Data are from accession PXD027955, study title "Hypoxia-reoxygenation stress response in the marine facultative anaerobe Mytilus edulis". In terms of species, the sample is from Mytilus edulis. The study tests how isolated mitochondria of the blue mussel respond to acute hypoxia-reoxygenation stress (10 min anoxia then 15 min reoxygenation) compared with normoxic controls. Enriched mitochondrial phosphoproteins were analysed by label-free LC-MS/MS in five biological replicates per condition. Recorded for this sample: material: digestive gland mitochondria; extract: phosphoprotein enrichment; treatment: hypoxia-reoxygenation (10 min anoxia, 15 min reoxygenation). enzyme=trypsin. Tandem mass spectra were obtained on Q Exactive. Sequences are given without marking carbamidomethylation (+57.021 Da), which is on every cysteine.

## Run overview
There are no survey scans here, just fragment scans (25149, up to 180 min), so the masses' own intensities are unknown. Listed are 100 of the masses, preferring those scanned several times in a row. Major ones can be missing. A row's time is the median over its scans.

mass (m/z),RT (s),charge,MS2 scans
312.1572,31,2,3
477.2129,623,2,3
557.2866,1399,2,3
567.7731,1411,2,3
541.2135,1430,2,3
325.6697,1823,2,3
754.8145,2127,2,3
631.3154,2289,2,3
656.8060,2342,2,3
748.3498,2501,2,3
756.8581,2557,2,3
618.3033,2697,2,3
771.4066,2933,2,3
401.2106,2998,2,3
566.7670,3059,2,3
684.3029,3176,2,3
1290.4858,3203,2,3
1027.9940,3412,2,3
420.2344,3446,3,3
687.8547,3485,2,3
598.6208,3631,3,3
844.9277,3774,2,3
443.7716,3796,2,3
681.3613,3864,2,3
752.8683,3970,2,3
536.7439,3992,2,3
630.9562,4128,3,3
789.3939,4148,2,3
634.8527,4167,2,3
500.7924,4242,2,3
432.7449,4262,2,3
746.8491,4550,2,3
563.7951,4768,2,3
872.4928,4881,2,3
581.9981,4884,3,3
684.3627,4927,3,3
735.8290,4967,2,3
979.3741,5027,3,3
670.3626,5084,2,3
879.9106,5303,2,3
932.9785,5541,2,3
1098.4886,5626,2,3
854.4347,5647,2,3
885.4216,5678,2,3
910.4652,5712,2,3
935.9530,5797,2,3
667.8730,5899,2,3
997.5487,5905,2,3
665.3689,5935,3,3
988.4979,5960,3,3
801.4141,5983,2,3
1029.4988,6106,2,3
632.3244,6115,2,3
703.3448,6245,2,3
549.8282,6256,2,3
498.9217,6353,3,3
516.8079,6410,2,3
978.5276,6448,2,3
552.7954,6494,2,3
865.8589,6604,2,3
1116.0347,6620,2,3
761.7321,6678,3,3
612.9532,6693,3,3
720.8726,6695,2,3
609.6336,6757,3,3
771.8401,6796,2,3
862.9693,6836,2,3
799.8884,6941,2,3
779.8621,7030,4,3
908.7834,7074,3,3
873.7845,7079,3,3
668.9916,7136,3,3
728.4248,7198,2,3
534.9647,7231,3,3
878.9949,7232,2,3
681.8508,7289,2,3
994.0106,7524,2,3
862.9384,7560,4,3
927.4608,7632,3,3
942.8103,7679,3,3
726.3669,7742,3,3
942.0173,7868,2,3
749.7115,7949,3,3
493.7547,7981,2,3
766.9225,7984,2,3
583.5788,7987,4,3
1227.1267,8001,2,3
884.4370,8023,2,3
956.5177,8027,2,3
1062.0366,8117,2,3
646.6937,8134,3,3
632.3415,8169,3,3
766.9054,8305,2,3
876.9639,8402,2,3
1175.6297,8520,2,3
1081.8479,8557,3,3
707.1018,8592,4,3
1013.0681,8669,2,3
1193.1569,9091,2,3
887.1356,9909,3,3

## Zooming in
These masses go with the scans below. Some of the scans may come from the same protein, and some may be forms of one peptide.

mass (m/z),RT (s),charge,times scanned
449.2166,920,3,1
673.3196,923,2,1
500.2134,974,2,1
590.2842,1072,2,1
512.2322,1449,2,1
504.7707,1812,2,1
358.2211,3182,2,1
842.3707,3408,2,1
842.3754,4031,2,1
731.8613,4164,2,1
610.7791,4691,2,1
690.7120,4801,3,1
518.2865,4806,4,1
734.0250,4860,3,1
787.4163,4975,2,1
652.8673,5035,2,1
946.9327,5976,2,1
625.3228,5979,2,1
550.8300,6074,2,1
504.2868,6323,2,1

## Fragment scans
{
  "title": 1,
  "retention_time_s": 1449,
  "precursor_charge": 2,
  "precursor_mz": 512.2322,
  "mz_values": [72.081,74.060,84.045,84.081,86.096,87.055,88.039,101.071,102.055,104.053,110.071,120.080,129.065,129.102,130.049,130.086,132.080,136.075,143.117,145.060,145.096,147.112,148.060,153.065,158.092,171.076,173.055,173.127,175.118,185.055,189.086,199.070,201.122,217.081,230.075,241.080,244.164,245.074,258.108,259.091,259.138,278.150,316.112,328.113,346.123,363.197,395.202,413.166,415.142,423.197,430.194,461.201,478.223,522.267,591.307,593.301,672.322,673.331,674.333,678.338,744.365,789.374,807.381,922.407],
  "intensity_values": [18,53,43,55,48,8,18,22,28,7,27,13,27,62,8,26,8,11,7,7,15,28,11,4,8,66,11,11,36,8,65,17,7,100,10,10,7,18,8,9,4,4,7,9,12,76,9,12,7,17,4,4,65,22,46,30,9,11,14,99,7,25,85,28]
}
Call: TDESLDSTR (confidence 99%)
From: Synaptosomal-associated protein (MEDL_64888, A0A8S3VAL0)
Labelled peaks:
mz,ion
175.118,y1
363.197,y3
478.223,y4
591.307,y5
678.338,y6
807.381,y7
922.407,y8
217.081,b2
346.123,b3
158.092,y1-17
259.138,y2-17
461.201,y4-17
789.374,y7-18
199.070,b2-18
328.113,b3-18
415.142,b4-18
74.060,a1
189.086,a2
173.127,int. SL-28
201.122,int. SL
245.074,int. DE
84.045,immonium E-18
86.096,immonium L/I
88.039,immonium D
102.055,immonium E

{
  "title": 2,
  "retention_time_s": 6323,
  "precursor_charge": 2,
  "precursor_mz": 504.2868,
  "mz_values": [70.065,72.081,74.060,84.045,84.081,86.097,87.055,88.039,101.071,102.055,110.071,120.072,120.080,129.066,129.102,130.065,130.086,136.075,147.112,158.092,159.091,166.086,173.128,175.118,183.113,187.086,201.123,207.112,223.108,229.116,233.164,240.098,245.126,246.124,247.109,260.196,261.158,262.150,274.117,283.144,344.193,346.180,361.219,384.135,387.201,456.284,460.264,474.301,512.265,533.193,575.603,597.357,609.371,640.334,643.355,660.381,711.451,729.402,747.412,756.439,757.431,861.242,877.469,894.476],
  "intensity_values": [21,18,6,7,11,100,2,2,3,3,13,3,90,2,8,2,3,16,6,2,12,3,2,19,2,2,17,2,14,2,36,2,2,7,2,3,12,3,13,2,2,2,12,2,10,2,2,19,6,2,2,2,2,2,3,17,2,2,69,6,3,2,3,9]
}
Call: LFSWLVSR (confidence 99%)
From: MYO1 (MEDL_47296, A0A8S3TTT4)
Labelled peaks:
mz,ion
175.118,y1
262.150,y2
361.219,y3
474.301,y4
660.381,y5
747.412,y6
894.476,y7
261.158,b2
158.092,y1-17
245.126,y2-17
344.193,y3-17
643.355,y5-17
729.402,y6-18
233.164,a2
246.124,int. SW-28
274.117,int. SW
387.201,int. SWL
72.081,immonium V
86.097,immonium L/I
120.080,immonium F
159.091,immonium W

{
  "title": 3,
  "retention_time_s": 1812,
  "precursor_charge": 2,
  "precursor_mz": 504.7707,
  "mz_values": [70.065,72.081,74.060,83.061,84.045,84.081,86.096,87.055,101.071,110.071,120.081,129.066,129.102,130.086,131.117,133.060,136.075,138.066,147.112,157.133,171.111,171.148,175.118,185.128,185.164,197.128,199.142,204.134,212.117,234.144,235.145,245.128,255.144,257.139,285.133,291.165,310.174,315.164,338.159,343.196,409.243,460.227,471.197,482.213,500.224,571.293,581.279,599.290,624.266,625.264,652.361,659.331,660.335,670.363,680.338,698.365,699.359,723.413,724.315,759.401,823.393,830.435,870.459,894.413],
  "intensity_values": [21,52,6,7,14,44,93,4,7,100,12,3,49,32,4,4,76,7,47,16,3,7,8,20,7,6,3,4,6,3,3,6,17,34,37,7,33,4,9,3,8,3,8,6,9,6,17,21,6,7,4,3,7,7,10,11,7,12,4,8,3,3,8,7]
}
Call: HFAGSVVYK picked at isotope +1 (confidence 99%)
From: MYO1 (MEDL_47296, A0A8S3TTT4)
Labelled peaks:
mz,ion
147.112,y1
310.174,y2
409.243,y3
652.361,y6
870.459,y8
285.133,b2
500.224,b5
599.290,b6
698.365,b7
129.102,y1-18
130.086,y1-17
338.159,b3-18
482.213,b5-18
581.279,b6-18
680.338,b7-18
257.139,a2
571.293,a6
670.363,a7
101.071,int. AG-28
129.066,int. AG
171.148,int. VV-28
199.142,int. VV
315.164,int. AGSV
343.196,int. GSVV
72.081,immonium V
84.081,immonium K-17
110.071,immonium H
120.081,immonium F
136.075,immonium Y

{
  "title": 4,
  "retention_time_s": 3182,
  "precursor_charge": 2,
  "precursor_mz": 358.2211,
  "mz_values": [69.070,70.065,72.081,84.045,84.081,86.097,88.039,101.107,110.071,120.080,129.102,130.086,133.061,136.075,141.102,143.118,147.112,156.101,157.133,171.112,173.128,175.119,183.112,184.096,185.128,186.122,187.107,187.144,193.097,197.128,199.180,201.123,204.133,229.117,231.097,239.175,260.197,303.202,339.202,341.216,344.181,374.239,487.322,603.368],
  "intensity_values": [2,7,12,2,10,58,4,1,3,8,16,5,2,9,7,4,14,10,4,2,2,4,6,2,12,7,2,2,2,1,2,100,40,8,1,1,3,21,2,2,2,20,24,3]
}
Call: DIIAVGK (confidence 85%)
From: Long-chain-fatty-acid--CoA ligase (MEDL_50360, A0A8S3U202)
Labelled peaks:
mz,ion
147.112,y1
204.133,y2
303.202,y3
374.239,y4
487.322,y5
229.117,b2
129.102,y1-18
130.086,y1-17
186.122,y2-18
187.107,y2-17
88.039,a1
201.123,a2
143.118,int. AV-28
157.133,int. IA-28
171.112,int. AV
185.128,int. IA
341.216,int. IAVG
72.081,immonium V
84.081,immonium K-17
86.097,immonium L/I
101.107,immonium K

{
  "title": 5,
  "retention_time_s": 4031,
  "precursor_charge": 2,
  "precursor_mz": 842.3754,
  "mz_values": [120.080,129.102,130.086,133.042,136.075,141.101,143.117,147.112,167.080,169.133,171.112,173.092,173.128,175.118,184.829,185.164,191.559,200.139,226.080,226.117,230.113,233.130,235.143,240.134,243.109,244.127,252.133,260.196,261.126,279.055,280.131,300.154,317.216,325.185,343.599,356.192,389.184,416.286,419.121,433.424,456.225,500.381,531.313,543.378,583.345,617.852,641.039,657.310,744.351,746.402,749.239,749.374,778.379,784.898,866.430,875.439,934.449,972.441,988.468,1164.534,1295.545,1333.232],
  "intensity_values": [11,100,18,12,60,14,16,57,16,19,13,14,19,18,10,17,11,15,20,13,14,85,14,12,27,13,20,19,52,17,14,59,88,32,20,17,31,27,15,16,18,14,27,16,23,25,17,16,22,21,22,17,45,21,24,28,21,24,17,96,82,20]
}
Call: M(+15.99)LQMCEESQDVGIK (confidence 99%)
From: Synaptosomal-associated protein (MEDL_64888, A0A8S3VAL0)
Labelled peaks:
mz,ion
147.112,y1
260.196,y2
317.216,y3
416.286,y4
531.313,y5
746.402,y7
875.439,y8
1295.545,y11
261.126,b2
389.184,b3
129.102,y1-18
130.086,y1-17
325.185,b3-64
456.225,b4-64
233.130,a2
419.121,int. CEE
133.042,immonium C(cam)

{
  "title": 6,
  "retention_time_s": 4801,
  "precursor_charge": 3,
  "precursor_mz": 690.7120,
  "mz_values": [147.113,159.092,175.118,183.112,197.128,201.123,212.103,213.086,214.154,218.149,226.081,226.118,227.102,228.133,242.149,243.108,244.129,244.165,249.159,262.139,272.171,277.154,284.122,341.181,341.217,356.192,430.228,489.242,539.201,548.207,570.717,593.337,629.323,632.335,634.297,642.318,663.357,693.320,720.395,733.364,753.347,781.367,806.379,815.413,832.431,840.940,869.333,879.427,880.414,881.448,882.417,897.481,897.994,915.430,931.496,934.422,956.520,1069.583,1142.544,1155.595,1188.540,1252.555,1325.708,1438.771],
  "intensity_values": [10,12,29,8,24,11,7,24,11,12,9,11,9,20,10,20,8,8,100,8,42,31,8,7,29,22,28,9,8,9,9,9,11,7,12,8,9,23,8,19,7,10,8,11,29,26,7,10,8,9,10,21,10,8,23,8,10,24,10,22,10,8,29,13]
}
Call: YIINQIGISHVVVDKEDK (confidence 99%)
From: Long-chain-fatty-acid--CoA ligase (MEDL_50360, A0A8S3U202)
Labelled peaks:
mz,ion
147.113,y1
262.139,y2
634.297,y5
733.364,y6
832.431,y7
931.496,y8
1155.595,y10
1325.708,y12
663.357,y12^2
1438.771,y13
840.940,y15^2
897.481,y16^2
277.154,b2
632.335,b5
244.129,y2-18
815.413,y7-17
249.159,a2
341.217,int. IIN
356.192,int. INQ

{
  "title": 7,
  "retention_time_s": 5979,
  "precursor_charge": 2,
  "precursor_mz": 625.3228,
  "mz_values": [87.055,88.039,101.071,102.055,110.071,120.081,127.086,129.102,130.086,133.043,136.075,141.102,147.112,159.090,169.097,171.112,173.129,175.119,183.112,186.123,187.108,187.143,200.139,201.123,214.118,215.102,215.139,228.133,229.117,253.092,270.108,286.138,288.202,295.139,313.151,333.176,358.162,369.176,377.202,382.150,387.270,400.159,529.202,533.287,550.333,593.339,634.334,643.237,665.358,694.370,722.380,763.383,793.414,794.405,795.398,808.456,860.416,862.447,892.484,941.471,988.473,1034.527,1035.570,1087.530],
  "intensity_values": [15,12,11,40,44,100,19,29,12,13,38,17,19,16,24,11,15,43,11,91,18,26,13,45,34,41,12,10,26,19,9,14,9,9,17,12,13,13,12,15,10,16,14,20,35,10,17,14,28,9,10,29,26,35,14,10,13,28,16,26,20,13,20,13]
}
Call: DLEVAEAIYAR (confidence 90%)
From: MYO1 (MEDL_47296, A0A8S3TTT4)
Labelled peaks:
mz,ion
175.119,y1
593.339,y5
722.380,y6
793.414,y7
892.484,y8
229.117,b2
358.162,b3
88.039,a1
201.123,a2
102.055,immonium E
136.075,immonium Y
Another precursor seems to contribute: VDATVETSLGEK (2+, m/z 624.82): y1 147.112, b2 215.102, b3 286.138, y3 333.176, y5 533.287, y6 634.334, y7 763.383, y8 862.447, y10 1034.527

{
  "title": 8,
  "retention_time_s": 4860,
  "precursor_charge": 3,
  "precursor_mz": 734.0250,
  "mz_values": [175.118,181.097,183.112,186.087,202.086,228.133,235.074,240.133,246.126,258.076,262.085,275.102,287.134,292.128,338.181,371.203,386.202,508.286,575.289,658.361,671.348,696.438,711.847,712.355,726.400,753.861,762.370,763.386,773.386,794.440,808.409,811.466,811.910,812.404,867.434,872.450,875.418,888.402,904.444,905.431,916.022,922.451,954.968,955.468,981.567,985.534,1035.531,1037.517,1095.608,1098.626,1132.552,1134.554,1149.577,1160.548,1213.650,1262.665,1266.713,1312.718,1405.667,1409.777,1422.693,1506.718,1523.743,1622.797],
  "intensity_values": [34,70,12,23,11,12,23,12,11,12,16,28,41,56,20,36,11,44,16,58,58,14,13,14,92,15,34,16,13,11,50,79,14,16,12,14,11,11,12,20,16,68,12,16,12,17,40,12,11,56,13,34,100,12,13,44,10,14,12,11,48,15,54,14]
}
Call: YQTGQVTCINLNHYGIYR (confidence 99%)
From: Neuronal membrane glycoprotein M6-b (MEDL_50604, A0A8S3TYU8)
Labelled peaks:
mz,ion
175.118,y1
338.181,y2
508.286,y4
671.348,y5
808.409,y6
922.451,y7
1035.531,y8
1149.577,y9
575.289,y9^2
1262.665,y10
1422.693,y11
711.847,y11^2
1523.743,y12
762.370,y12^2
1622.797,y13
811.910,y13^2
904.444,y15^2
954.968,y16^2
292.128,b2
905.431,y7-17
1132.552,y9-17
1405.667,y11-17
1506.718,y12-17
753.861,y12-17^2
867.434,y14-17^2
275.102,b2-17
186.087,int. GQ
228.133,int. QV
262.085,int. TC
287.134,int. QTG
386.202,int. TGQV
712.355,y11^2+i
955.468,y16^2+i
Another precursor seems to contribute: RVDILVDVANQAR (2+, m/z 734.91): b3 371.203, y6 658.361, b6 696.438, y7 773.386, b7 811.466, y8 872.450, b9 981.567, y9 985.534, b10 1095.608, y10 1098.626, y11 1213.650, y12 1312.718

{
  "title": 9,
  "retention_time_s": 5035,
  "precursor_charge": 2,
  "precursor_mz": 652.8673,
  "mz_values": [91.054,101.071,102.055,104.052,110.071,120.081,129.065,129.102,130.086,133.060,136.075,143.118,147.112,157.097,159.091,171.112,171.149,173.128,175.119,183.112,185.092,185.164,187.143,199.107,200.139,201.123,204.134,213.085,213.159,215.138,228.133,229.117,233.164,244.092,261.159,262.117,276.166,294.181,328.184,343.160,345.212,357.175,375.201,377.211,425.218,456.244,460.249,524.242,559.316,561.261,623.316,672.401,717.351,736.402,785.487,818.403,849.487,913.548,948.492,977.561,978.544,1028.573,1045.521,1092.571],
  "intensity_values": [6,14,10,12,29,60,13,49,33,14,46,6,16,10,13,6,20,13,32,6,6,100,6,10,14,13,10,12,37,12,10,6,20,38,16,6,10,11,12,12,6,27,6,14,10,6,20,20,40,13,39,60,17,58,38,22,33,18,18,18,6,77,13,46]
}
Call: LVDQLLVM(+15.99)TTR (confidence 99%)
From: MYO1 (MEDL_47296, A0A8S3TTT4)
Labelled peaks:
mz,ion
175.119,y1
276.166,y2
377.211,y3
524.242,y4
623.316,y5
736.402,y6
849.487,y7
1092.571,y9
213.159,b2
328.184,b3
456.244,b4
460.249,y4-64
559.316,y5-64
672.401,y6-64
785.487,y7-64
913.548,y8-64
1028.573,y9-64
185.164,a2
343.160,int. VDQ
357.175,int. DQL
101.071,immonium Q
104.052,immonium M

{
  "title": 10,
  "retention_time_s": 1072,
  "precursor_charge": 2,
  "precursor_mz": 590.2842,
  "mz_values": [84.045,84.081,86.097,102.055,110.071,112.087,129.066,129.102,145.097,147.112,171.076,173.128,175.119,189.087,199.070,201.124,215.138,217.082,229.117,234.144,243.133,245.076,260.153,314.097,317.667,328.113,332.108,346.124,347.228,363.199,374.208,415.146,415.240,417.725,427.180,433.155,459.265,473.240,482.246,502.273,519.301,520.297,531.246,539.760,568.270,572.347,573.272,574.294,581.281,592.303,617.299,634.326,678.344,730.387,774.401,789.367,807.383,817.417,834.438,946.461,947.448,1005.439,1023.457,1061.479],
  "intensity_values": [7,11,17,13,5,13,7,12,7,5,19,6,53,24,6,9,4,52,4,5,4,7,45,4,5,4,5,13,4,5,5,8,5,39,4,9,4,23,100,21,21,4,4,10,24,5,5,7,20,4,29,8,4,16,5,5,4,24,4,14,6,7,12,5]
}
Relative to scan 1, the neutral mass is about 156.10 Da heavier. The peaks in common include scan 1's b2, b3 and y1. Shifted by that mass: scan 1's y3 to 519.301 (y4 here), y4 to 634.326 (y5 here), y6 to 834.438 (y7 here).
Call: TDESLDSTRR (confidence 99%)
From: Synaptosomal-associated protein (MEDL_64888, A0A8S3VAL0)
Labelled peaks:
mz,ion
175.119,y1
519.301,y4
634.326,y5
317.667,y5^2
374.208,y6^2
834.438,y7
417.725,y7^2
482.246,y8^2
539.760,y9^2
217.082,b2
346.124,b3
433.155,b4
1005.439,b9
415.240,y3-17
502.273,y4-17
617.299,y5-17
730.387,y6-17
817.417,y7-17
946.461,y8-17
473.240,y8-18^2
1061.479,y9-17
531.246,y9-17^2
199.070,b2-18
328.113,b3-18
415.146,b4-18
189.087,a2
581.281,precursor-18^2
173.128,int. SL-28
201.124,int. SL
229.117,int. LD
245.076,int. DE
314.097,int. DES-18
332.108,int. DES
84.045,immonium E-18
86.097,immonium L/I
102.055,immonium E
112.087,immonium R-17

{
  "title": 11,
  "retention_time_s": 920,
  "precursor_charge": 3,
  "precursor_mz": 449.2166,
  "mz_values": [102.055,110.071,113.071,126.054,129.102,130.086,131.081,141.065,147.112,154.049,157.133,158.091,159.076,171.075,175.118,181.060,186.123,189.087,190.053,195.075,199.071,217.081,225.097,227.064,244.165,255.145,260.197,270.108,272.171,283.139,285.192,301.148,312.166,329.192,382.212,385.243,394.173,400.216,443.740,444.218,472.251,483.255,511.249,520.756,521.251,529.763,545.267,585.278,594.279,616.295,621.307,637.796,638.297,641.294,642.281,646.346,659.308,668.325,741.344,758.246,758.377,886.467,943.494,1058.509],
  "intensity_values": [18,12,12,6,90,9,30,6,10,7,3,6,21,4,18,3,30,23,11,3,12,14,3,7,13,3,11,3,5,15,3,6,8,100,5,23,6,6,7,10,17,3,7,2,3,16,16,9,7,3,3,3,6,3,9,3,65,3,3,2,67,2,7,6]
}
Call: ASEDGKVNTDGPR (confidence 99%)
From: Synaptosomal-associated protein (MEDL_64888, A0A8S3VAL0)
Labelled peaks:
mz,ion
175.118,y1
272.171,y2
329.192,y3
444.218,y4
545.267,y5
659.308,y6
758.377,y7
886.467,y8
443.740,y8^2
943.494,y9
472.251,y9^2
529.763,y10^2
594.279,y11^2
637.796,y12^2
159.076,b2
158.091,y1-17
255.145,y2-17
312.166,y3-17
641.294,y6-18
642.281,y6-17
741.344,y7-17
520.756,y10-18^2
521.251,y10-17^2
585.278,y11-18^2
141.065,b2-18
270.108,b3-18
131.081,a2
186.123,int. GK
189.087,int. SE-28
199.071,int. SE-18
217.081,int. SE
285.192,int. GKV
301.148,int. DGK
400.216,int. DGKV
102.055,immonium E

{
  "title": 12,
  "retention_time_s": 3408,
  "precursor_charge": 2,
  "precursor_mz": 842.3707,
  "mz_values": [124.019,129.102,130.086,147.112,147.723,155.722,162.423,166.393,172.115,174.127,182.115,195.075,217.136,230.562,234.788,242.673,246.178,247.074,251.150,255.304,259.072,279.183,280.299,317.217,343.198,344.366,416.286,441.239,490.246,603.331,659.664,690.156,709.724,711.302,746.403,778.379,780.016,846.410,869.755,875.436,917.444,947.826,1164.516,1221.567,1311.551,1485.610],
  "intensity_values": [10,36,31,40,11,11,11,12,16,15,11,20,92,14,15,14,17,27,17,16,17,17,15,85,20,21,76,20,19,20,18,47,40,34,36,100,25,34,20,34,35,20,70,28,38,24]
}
The same precursor as scan 5, but 10 min earlier. A modification may sit on another residue here, which would move the fragments between the two sites. The peaks in common include scan 5's y1, y3, y4, y7 and y8.
Call: MLQM(+15.99)CEESQDVGIK (confidence 99%)
From: Synaptosomal-associated protein (MEDL_64888, A0A8S3VAL0)
Labelled peaks:
mz,ion
147.112,y1
317.217,y3
416.286,y4
746.403,y7
875.436,y8
1164.516,y10
1311.551,y11
129.102,y1-18
130.086,y1-17
711.302,y12-18^2
217.136,a2

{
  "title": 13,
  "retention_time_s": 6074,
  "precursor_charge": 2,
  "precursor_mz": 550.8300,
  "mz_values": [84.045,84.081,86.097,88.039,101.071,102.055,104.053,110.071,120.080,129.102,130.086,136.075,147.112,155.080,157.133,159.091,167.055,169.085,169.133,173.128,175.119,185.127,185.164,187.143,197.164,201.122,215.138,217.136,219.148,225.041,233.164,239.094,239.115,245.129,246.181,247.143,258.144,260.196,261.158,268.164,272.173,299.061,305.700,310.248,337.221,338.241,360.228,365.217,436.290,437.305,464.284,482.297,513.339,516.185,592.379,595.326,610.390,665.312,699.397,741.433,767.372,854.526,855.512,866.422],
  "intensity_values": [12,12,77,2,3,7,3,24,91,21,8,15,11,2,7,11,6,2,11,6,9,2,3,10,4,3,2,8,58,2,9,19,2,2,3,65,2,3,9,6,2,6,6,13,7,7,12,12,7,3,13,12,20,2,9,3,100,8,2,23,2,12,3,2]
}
Call: VFLMPPGLVK (confidence 99%)
From: SMP-LTD domain-containing protein (MEDL_28915, A0A8S3SA73)
Labelled peaks:
mz,ion
147.112,y1
246.181,y2
513.339,y5
610.390,y6
305.700,y6^2
741.433,y7
247.143,b2
360.228,b3
129.102,y1-18
130.086,y1-17
219.148,a2
155.080,int. PG
233.164,int. FL-28
261.158,int. FL
268.164,int. PGL
365.217,int. PPGL
464.284,int. PPGLV
84.081,immonium K-17
86.097,immonium L/I
104.053,immonium M
120.080,immonium F

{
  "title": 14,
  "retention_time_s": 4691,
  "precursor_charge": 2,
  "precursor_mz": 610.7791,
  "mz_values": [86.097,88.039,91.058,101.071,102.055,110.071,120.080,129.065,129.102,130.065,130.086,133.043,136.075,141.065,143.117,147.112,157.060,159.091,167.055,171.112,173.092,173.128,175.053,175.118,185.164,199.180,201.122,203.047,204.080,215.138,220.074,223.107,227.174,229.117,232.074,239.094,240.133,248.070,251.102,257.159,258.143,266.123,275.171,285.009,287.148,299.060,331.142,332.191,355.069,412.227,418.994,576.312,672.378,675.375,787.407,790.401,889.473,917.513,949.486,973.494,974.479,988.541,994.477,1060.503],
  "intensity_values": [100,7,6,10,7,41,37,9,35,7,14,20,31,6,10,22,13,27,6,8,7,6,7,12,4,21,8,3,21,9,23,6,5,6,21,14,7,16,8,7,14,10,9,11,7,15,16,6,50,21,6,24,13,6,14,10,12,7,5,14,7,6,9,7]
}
Call: CSWDFLHQK (confidence 99%)
From: SMP-LTD domain-containing protein (MEDL_28915, A0A8S3SA73)
Labelled peaks:
mz,ion
147.112,y1
275.171,y2
412.227,y3
672.378,y5
787.407,y6
973.494,y7
1060.503,y8
248.070,b2
129.102,y1-18
130.086,y1-17
257.159,y2-18
258.143,y2-17
133.043,a1
220.074,a2
266.123,int. HQ
86.097,immonium L/I
88.039,immonium D
101.071,immonium Q
110.071,immonium H
120.080,immonium F
159.091,immonium W
Another precursor seems to contribute: CAVVDVPFGGAK (2+, m/z 610.31): b2 232.074, b3 331.142, y4 332.191, y6 576.312, y7 675.375, y8 790.401, y9 889.473, y10 988.541

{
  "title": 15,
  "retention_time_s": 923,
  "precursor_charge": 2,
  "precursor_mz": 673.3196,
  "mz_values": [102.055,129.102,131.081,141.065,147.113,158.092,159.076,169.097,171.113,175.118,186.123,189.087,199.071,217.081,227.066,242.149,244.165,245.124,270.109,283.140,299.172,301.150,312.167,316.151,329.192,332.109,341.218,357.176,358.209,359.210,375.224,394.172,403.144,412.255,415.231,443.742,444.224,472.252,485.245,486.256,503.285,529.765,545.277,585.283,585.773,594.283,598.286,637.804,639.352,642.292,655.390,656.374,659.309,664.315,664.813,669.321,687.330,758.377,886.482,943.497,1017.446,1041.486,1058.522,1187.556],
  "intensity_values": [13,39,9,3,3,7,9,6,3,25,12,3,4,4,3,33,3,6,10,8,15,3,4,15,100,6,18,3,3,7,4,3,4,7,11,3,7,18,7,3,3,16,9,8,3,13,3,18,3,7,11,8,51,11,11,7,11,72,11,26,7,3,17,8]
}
The same neutral mass as scan 11, in a different charge state and at about the same time. Shared peaks include scan 11's y7, y8, y8^2, y9, y9^2, y10^2, y11^2 and y12^2.
Call: ASEDGKVNTDGPR (confidence 99%)
From: Synaptosomal-associated protein (MEDL_64888, A0A8S3VAL0)
Labelled peaks:
mz,ion
175.118,y1
329.192,y3
444.224,y4
545.277,y5
659.309,y6
758.377,y7
886.482,y8
443.742,y8^2
943.497,y9
472.252,y9^2
1058.522,y10
529.765,y10^2
1187.556,y11
594.283,y11^2
637.804,y12^2
159.076,b2
403.144,b4
687.330,b7
1017.446,b10
158.092,y1-17
312.167,y3-17
642.292,y6-17
1041.486,y10-17
585.283,y11-18^2
585.773,y11-17^2
141.065,b2-18
270.109,b3-18
669.321,b7-18
131.081,a2
664.315,precursor-18^2
664.813,precursor-17^2
186.123,int. GK
189.087,int. SE-28
199.071,int. SE-18
217.081,int. SE
301.150,int. DGK
332.109,int. SED
102.055,immonium E

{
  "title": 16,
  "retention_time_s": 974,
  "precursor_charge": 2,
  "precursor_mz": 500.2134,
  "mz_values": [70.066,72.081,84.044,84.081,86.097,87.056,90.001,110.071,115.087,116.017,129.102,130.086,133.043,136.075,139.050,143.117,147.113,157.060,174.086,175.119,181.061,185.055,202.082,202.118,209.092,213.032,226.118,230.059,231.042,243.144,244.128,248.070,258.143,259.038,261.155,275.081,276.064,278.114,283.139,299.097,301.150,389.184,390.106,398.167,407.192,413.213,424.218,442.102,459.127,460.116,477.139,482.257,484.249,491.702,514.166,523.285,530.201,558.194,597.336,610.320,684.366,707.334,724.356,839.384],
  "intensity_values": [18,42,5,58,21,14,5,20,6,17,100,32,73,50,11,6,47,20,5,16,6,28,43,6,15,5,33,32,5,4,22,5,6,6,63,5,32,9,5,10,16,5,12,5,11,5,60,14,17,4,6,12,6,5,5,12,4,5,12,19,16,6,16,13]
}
Call: CDNSVYNK (confidence 99%)
From: Neuronal membrane glycoprotein M6-b (MEDL_50604, A0A8S3TYU8)
Labelled peaks:
mz,ion
147.113,y1
261.155,y2
424.218,y3
523.285,y4
610.320,y5
724.356,y6
839.384,y7
276.064,b2
390.106,b3
477.139,b4
129.102,y1-18
130.086,y1-17
243.144,y2-18
244.128,y2-17
407.192,y3-17
707.334,y6-17
459.127,b4-18
460.116,b4-17
558.194,b5-18
133.043,a1
248.070,a2
491.702,precursor-17^2
174.086,int. NS-28
202.082,int. NS
278.114,int. YN
283.139,int. NSV-18
301.150,int. NSV
72.081,immonium V
84.081,immonium K-17
87.056,immonium N
136.075,immonium Y

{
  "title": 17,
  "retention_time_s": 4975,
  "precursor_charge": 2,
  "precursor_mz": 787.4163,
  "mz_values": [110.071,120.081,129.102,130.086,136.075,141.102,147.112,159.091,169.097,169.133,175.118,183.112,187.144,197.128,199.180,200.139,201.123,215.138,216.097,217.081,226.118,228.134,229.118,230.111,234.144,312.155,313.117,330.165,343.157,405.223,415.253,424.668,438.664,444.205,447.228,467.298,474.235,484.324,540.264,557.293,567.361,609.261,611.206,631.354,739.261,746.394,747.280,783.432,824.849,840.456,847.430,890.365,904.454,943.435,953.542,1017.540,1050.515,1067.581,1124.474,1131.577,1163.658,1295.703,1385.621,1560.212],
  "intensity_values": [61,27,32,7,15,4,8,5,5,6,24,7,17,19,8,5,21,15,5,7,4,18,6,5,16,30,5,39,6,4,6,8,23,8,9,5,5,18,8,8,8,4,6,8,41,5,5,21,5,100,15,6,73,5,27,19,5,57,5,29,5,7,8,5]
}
Call: ITDINLGSEM(+15.99)PVIR (confidence 99%)
From: SMP-LTD domain-containing protein (MEDL_28915, A0A8S3SA73)
Labelled peaks:
mz,ion
175.118,y1
484.324,y4
631.354,y5
847.430,y7
904.454,y8
1017.540,y9
1131.577,y10
215.138,b2
330.165,b3
557.293,b5
467.298,y4-17
567.361,y5-64
783.432,y7-64
840.456,y8-64
953.542,y9-64
1067.581,y10-64
197.128,b2-18
312.155,b3-18
540.264,b5-17
187.144,a2
343.157,int. DIN
444.205,int. TDIN

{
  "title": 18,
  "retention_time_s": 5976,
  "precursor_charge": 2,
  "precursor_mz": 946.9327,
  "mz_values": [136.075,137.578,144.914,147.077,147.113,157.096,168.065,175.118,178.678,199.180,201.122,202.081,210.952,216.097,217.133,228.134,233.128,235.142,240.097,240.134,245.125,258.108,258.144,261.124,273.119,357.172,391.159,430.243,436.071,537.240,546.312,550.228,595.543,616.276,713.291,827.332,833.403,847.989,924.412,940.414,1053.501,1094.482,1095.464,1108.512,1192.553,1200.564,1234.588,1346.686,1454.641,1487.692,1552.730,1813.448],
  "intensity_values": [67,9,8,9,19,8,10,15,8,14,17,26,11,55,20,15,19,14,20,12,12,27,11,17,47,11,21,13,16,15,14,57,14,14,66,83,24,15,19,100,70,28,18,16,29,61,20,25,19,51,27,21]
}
Call: TNGYEQFIINYCNEK (confidence 90%)
From: MYO1 (MEDL_47296, A0A8S3TTT4)
Labelled peaks:
mz,ion
147.113,y1
550.228,y4
713.291,y5
827.332,y6
940.414,y7
1053.501,y8
1200.564,y9
216.097,b2
273.119,b3
258.144,y2-18
245.125,a3
228.134,int. IN
240.097,int. EQ-18
258.108,int. EQ
136.075,immonium Y

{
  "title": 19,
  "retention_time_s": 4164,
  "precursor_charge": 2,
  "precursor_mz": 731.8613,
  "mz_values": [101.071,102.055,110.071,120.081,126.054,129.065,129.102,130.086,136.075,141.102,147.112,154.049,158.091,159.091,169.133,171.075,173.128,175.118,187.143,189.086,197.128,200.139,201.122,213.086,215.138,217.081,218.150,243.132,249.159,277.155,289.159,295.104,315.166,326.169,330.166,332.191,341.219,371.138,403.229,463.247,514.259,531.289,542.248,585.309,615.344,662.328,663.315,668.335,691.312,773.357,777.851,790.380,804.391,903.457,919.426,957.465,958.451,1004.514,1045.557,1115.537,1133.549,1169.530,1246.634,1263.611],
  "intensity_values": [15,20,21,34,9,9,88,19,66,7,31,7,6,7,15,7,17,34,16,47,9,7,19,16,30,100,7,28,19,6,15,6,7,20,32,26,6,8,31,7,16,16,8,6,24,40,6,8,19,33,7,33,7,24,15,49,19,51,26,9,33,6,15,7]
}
Call: SELETLQMQANAK (confidence 99%)
From: Synaptosomal-associated protein (MEDL_64888, A0A8S3VAL0)
Labelled peaks:
mz,ion
147.112,y1
218.150,y2
332.191,y3
403.229,y4
531.289,y5
662.328,y6
790.380,y7
903.457,y8
1004.514,y9
1133.549,y10
1246.634,y11
217.081,b2
330.166,b3
129.102,y1-18
130.086,y1-17
200.139,y2-18
201.122,y2-17
315.166,y3-17
514.259,y5-17
773.357,y7-17
1115.537,y10-18
542.248,b5-18
189.086,a2
187.143,int. TL-28
197.128,int. TL-18
215.138,int. TL
243.132,int. EL
101.071,immonium Q
102.055,immonium E

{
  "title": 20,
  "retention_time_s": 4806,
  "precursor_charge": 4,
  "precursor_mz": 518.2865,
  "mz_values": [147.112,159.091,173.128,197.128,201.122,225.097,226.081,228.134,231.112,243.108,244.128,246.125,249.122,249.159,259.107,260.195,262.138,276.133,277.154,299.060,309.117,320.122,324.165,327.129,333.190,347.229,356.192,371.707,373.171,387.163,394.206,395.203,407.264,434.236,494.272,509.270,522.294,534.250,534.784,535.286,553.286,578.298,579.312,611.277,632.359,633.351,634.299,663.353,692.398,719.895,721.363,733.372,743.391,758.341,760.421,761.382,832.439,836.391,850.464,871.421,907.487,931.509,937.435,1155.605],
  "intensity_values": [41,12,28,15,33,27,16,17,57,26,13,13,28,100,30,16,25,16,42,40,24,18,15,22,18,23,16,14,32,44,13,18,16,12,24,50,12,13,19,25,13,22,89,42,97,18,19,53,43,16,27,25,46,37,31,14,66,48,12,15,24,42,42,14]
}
The same neutral mass as scan 6, in a different charge state and at about the same time. Recurring here: scan 6's y1, y2, y5, y6, y7, y8, y10 and y12^2.
Call: YIINQIGISHVVVDKEDK (confidence 99%)
From: Long-chain-fatty-acid--CoA ligase (MEDL_50360, A0A8S3U202)
Labelled peaks:
mz,ion
147.112,y1
262.138,y2
634.299,y5
733.372,y6
832.439,y7
931.509,y8
534.784,y9^2
1155.605,y10
578.298,y10^2
663.353,y12^2
719.895,y13^2
277.154,b2
244.128,y2-18
373.171,y3-18
249.159,a2
324.165,int. SHV
356.192,int. INQ
395.203,int. GISH
Another precursor seems to contribute: VTDWTTWK (2+, m/z 518.76): b2 201.122, y2 333.190, y3 434.236, y4 535.286, y5 721.363, y6 836.391, y7 937.435

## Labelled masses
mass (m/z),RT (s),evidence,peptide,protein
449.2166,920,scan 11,ASEDGKVNTDGPR,Synaptosomal-associated protein (A0A8S3VAL0)
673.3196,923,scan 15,ASEDGKVNTDGPR,Synaptosomal-associated protein (A0A8S3VAL0)
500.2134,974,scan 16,CDNSVYNK,Neuronal membrane glycoprotein M6-b (A0A8S3TYU8)
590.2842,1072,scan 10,TDESLDSTRR,Synaptosomal-associated protein (A0A8S3VAL0)
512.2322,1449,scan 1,TDESLDSTR,Synaptosomal-associated protein (A0A8S3VAL0)
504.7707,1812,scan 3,HFAGSVVYK picked at isotope +1,MYO1 (A0A8S3TTT4)
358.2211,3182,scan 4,DIIAVGK,Long-chain-fatty-acid--CoA ligase (A0A8S3U202)
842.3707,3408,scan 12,MLQM(+15.99)CEESQDVGIK,Synaptosomal-associated protein (A0A8S3VAL0)
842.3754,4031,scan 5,M(+15.99)LQMCEESQDVGIK,Synaptosomal-associated protein (A0A8S3VAL0)
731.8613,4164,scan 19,SELETLQMQANAK,Synaptosomal-associated protein (A0A8S3VAL0)
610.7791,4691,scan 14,CSWDFLHQK,SMP-LTD domain-containing protein (A0A8S3SA73)
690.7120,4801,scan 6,YIINQIGISHVVVDKEDK,Long-chain-fatty-acid--CoA ligase (A0A8S3U202)
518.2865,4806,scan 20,YIINQIGISHVVVDKEDK,Long-chain-fatty-acid--CoA ligase (A0A8S3U202)
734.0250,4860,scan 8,YQTGQVTCINLNHYGIYR,Neuronal membrane glycoprotein M6-b (A0A8S3TYU8)
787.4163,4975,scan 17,ITDINLGSEM(+15.99)PVIR,SMP-LTD domain-containing protein (A0A8S3SA73)
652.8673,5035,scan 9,LVDQLLVM(+15.99)TTR,MYO1 (A0A8S3TTT4)
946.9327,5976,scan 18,TNGYEQFIINYCNEK,MYO1 (A0A8S3TTT4)
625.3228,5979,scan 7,DLEVAEAIYAR,MYO1 (A0A8S3TTT4)
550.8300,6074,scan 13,VFLMPPGLVK,SMP-LTD domain-containing protein (A0A8S3SA73)
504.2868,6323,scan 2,LFSWLVSR,MYO1 (A0A8S3TTT4)

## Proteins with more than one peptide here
- Scans 1, 5, 10, 11, 12, 15 and 19: 5 peptides of Synaptosomal-associated protein (MEDL_64888, A0A8S3VAL0). These scans cover residues 12-48 and 96-108 of its 196 residues.
- Scans 2, 3, 7, 9 and 18: 5 peptides of MYO1 (MEDL_47296, A0A8S3TTT4). These scans cover residues 87-97, 108-115, 144-158, 267-275 and 681-691 of its 817 residues.
- Scans 4, 6 and 20: 2 peptides of Long-chain-fatty-acid--CoA ligase (MEDL_50360, A0A8S3U202). These scans cover residues 173-190 and 621-627 of its 682 residues.
- Scans 8 and 16: 2 peptides of Neuronal membrane glycoprotein M6-b (MEDL_50604, A0A8S3TYU8). These scans cover residues 139-164 of its 257 residues.
- Scans 13, 14 and 17: 3 peptides of SMP-LTD domain-containing protein (MEDL_28915, A0A8S3SA73). These scans cover residues 514-523, 713-721 and 749-762 of its 842 residues.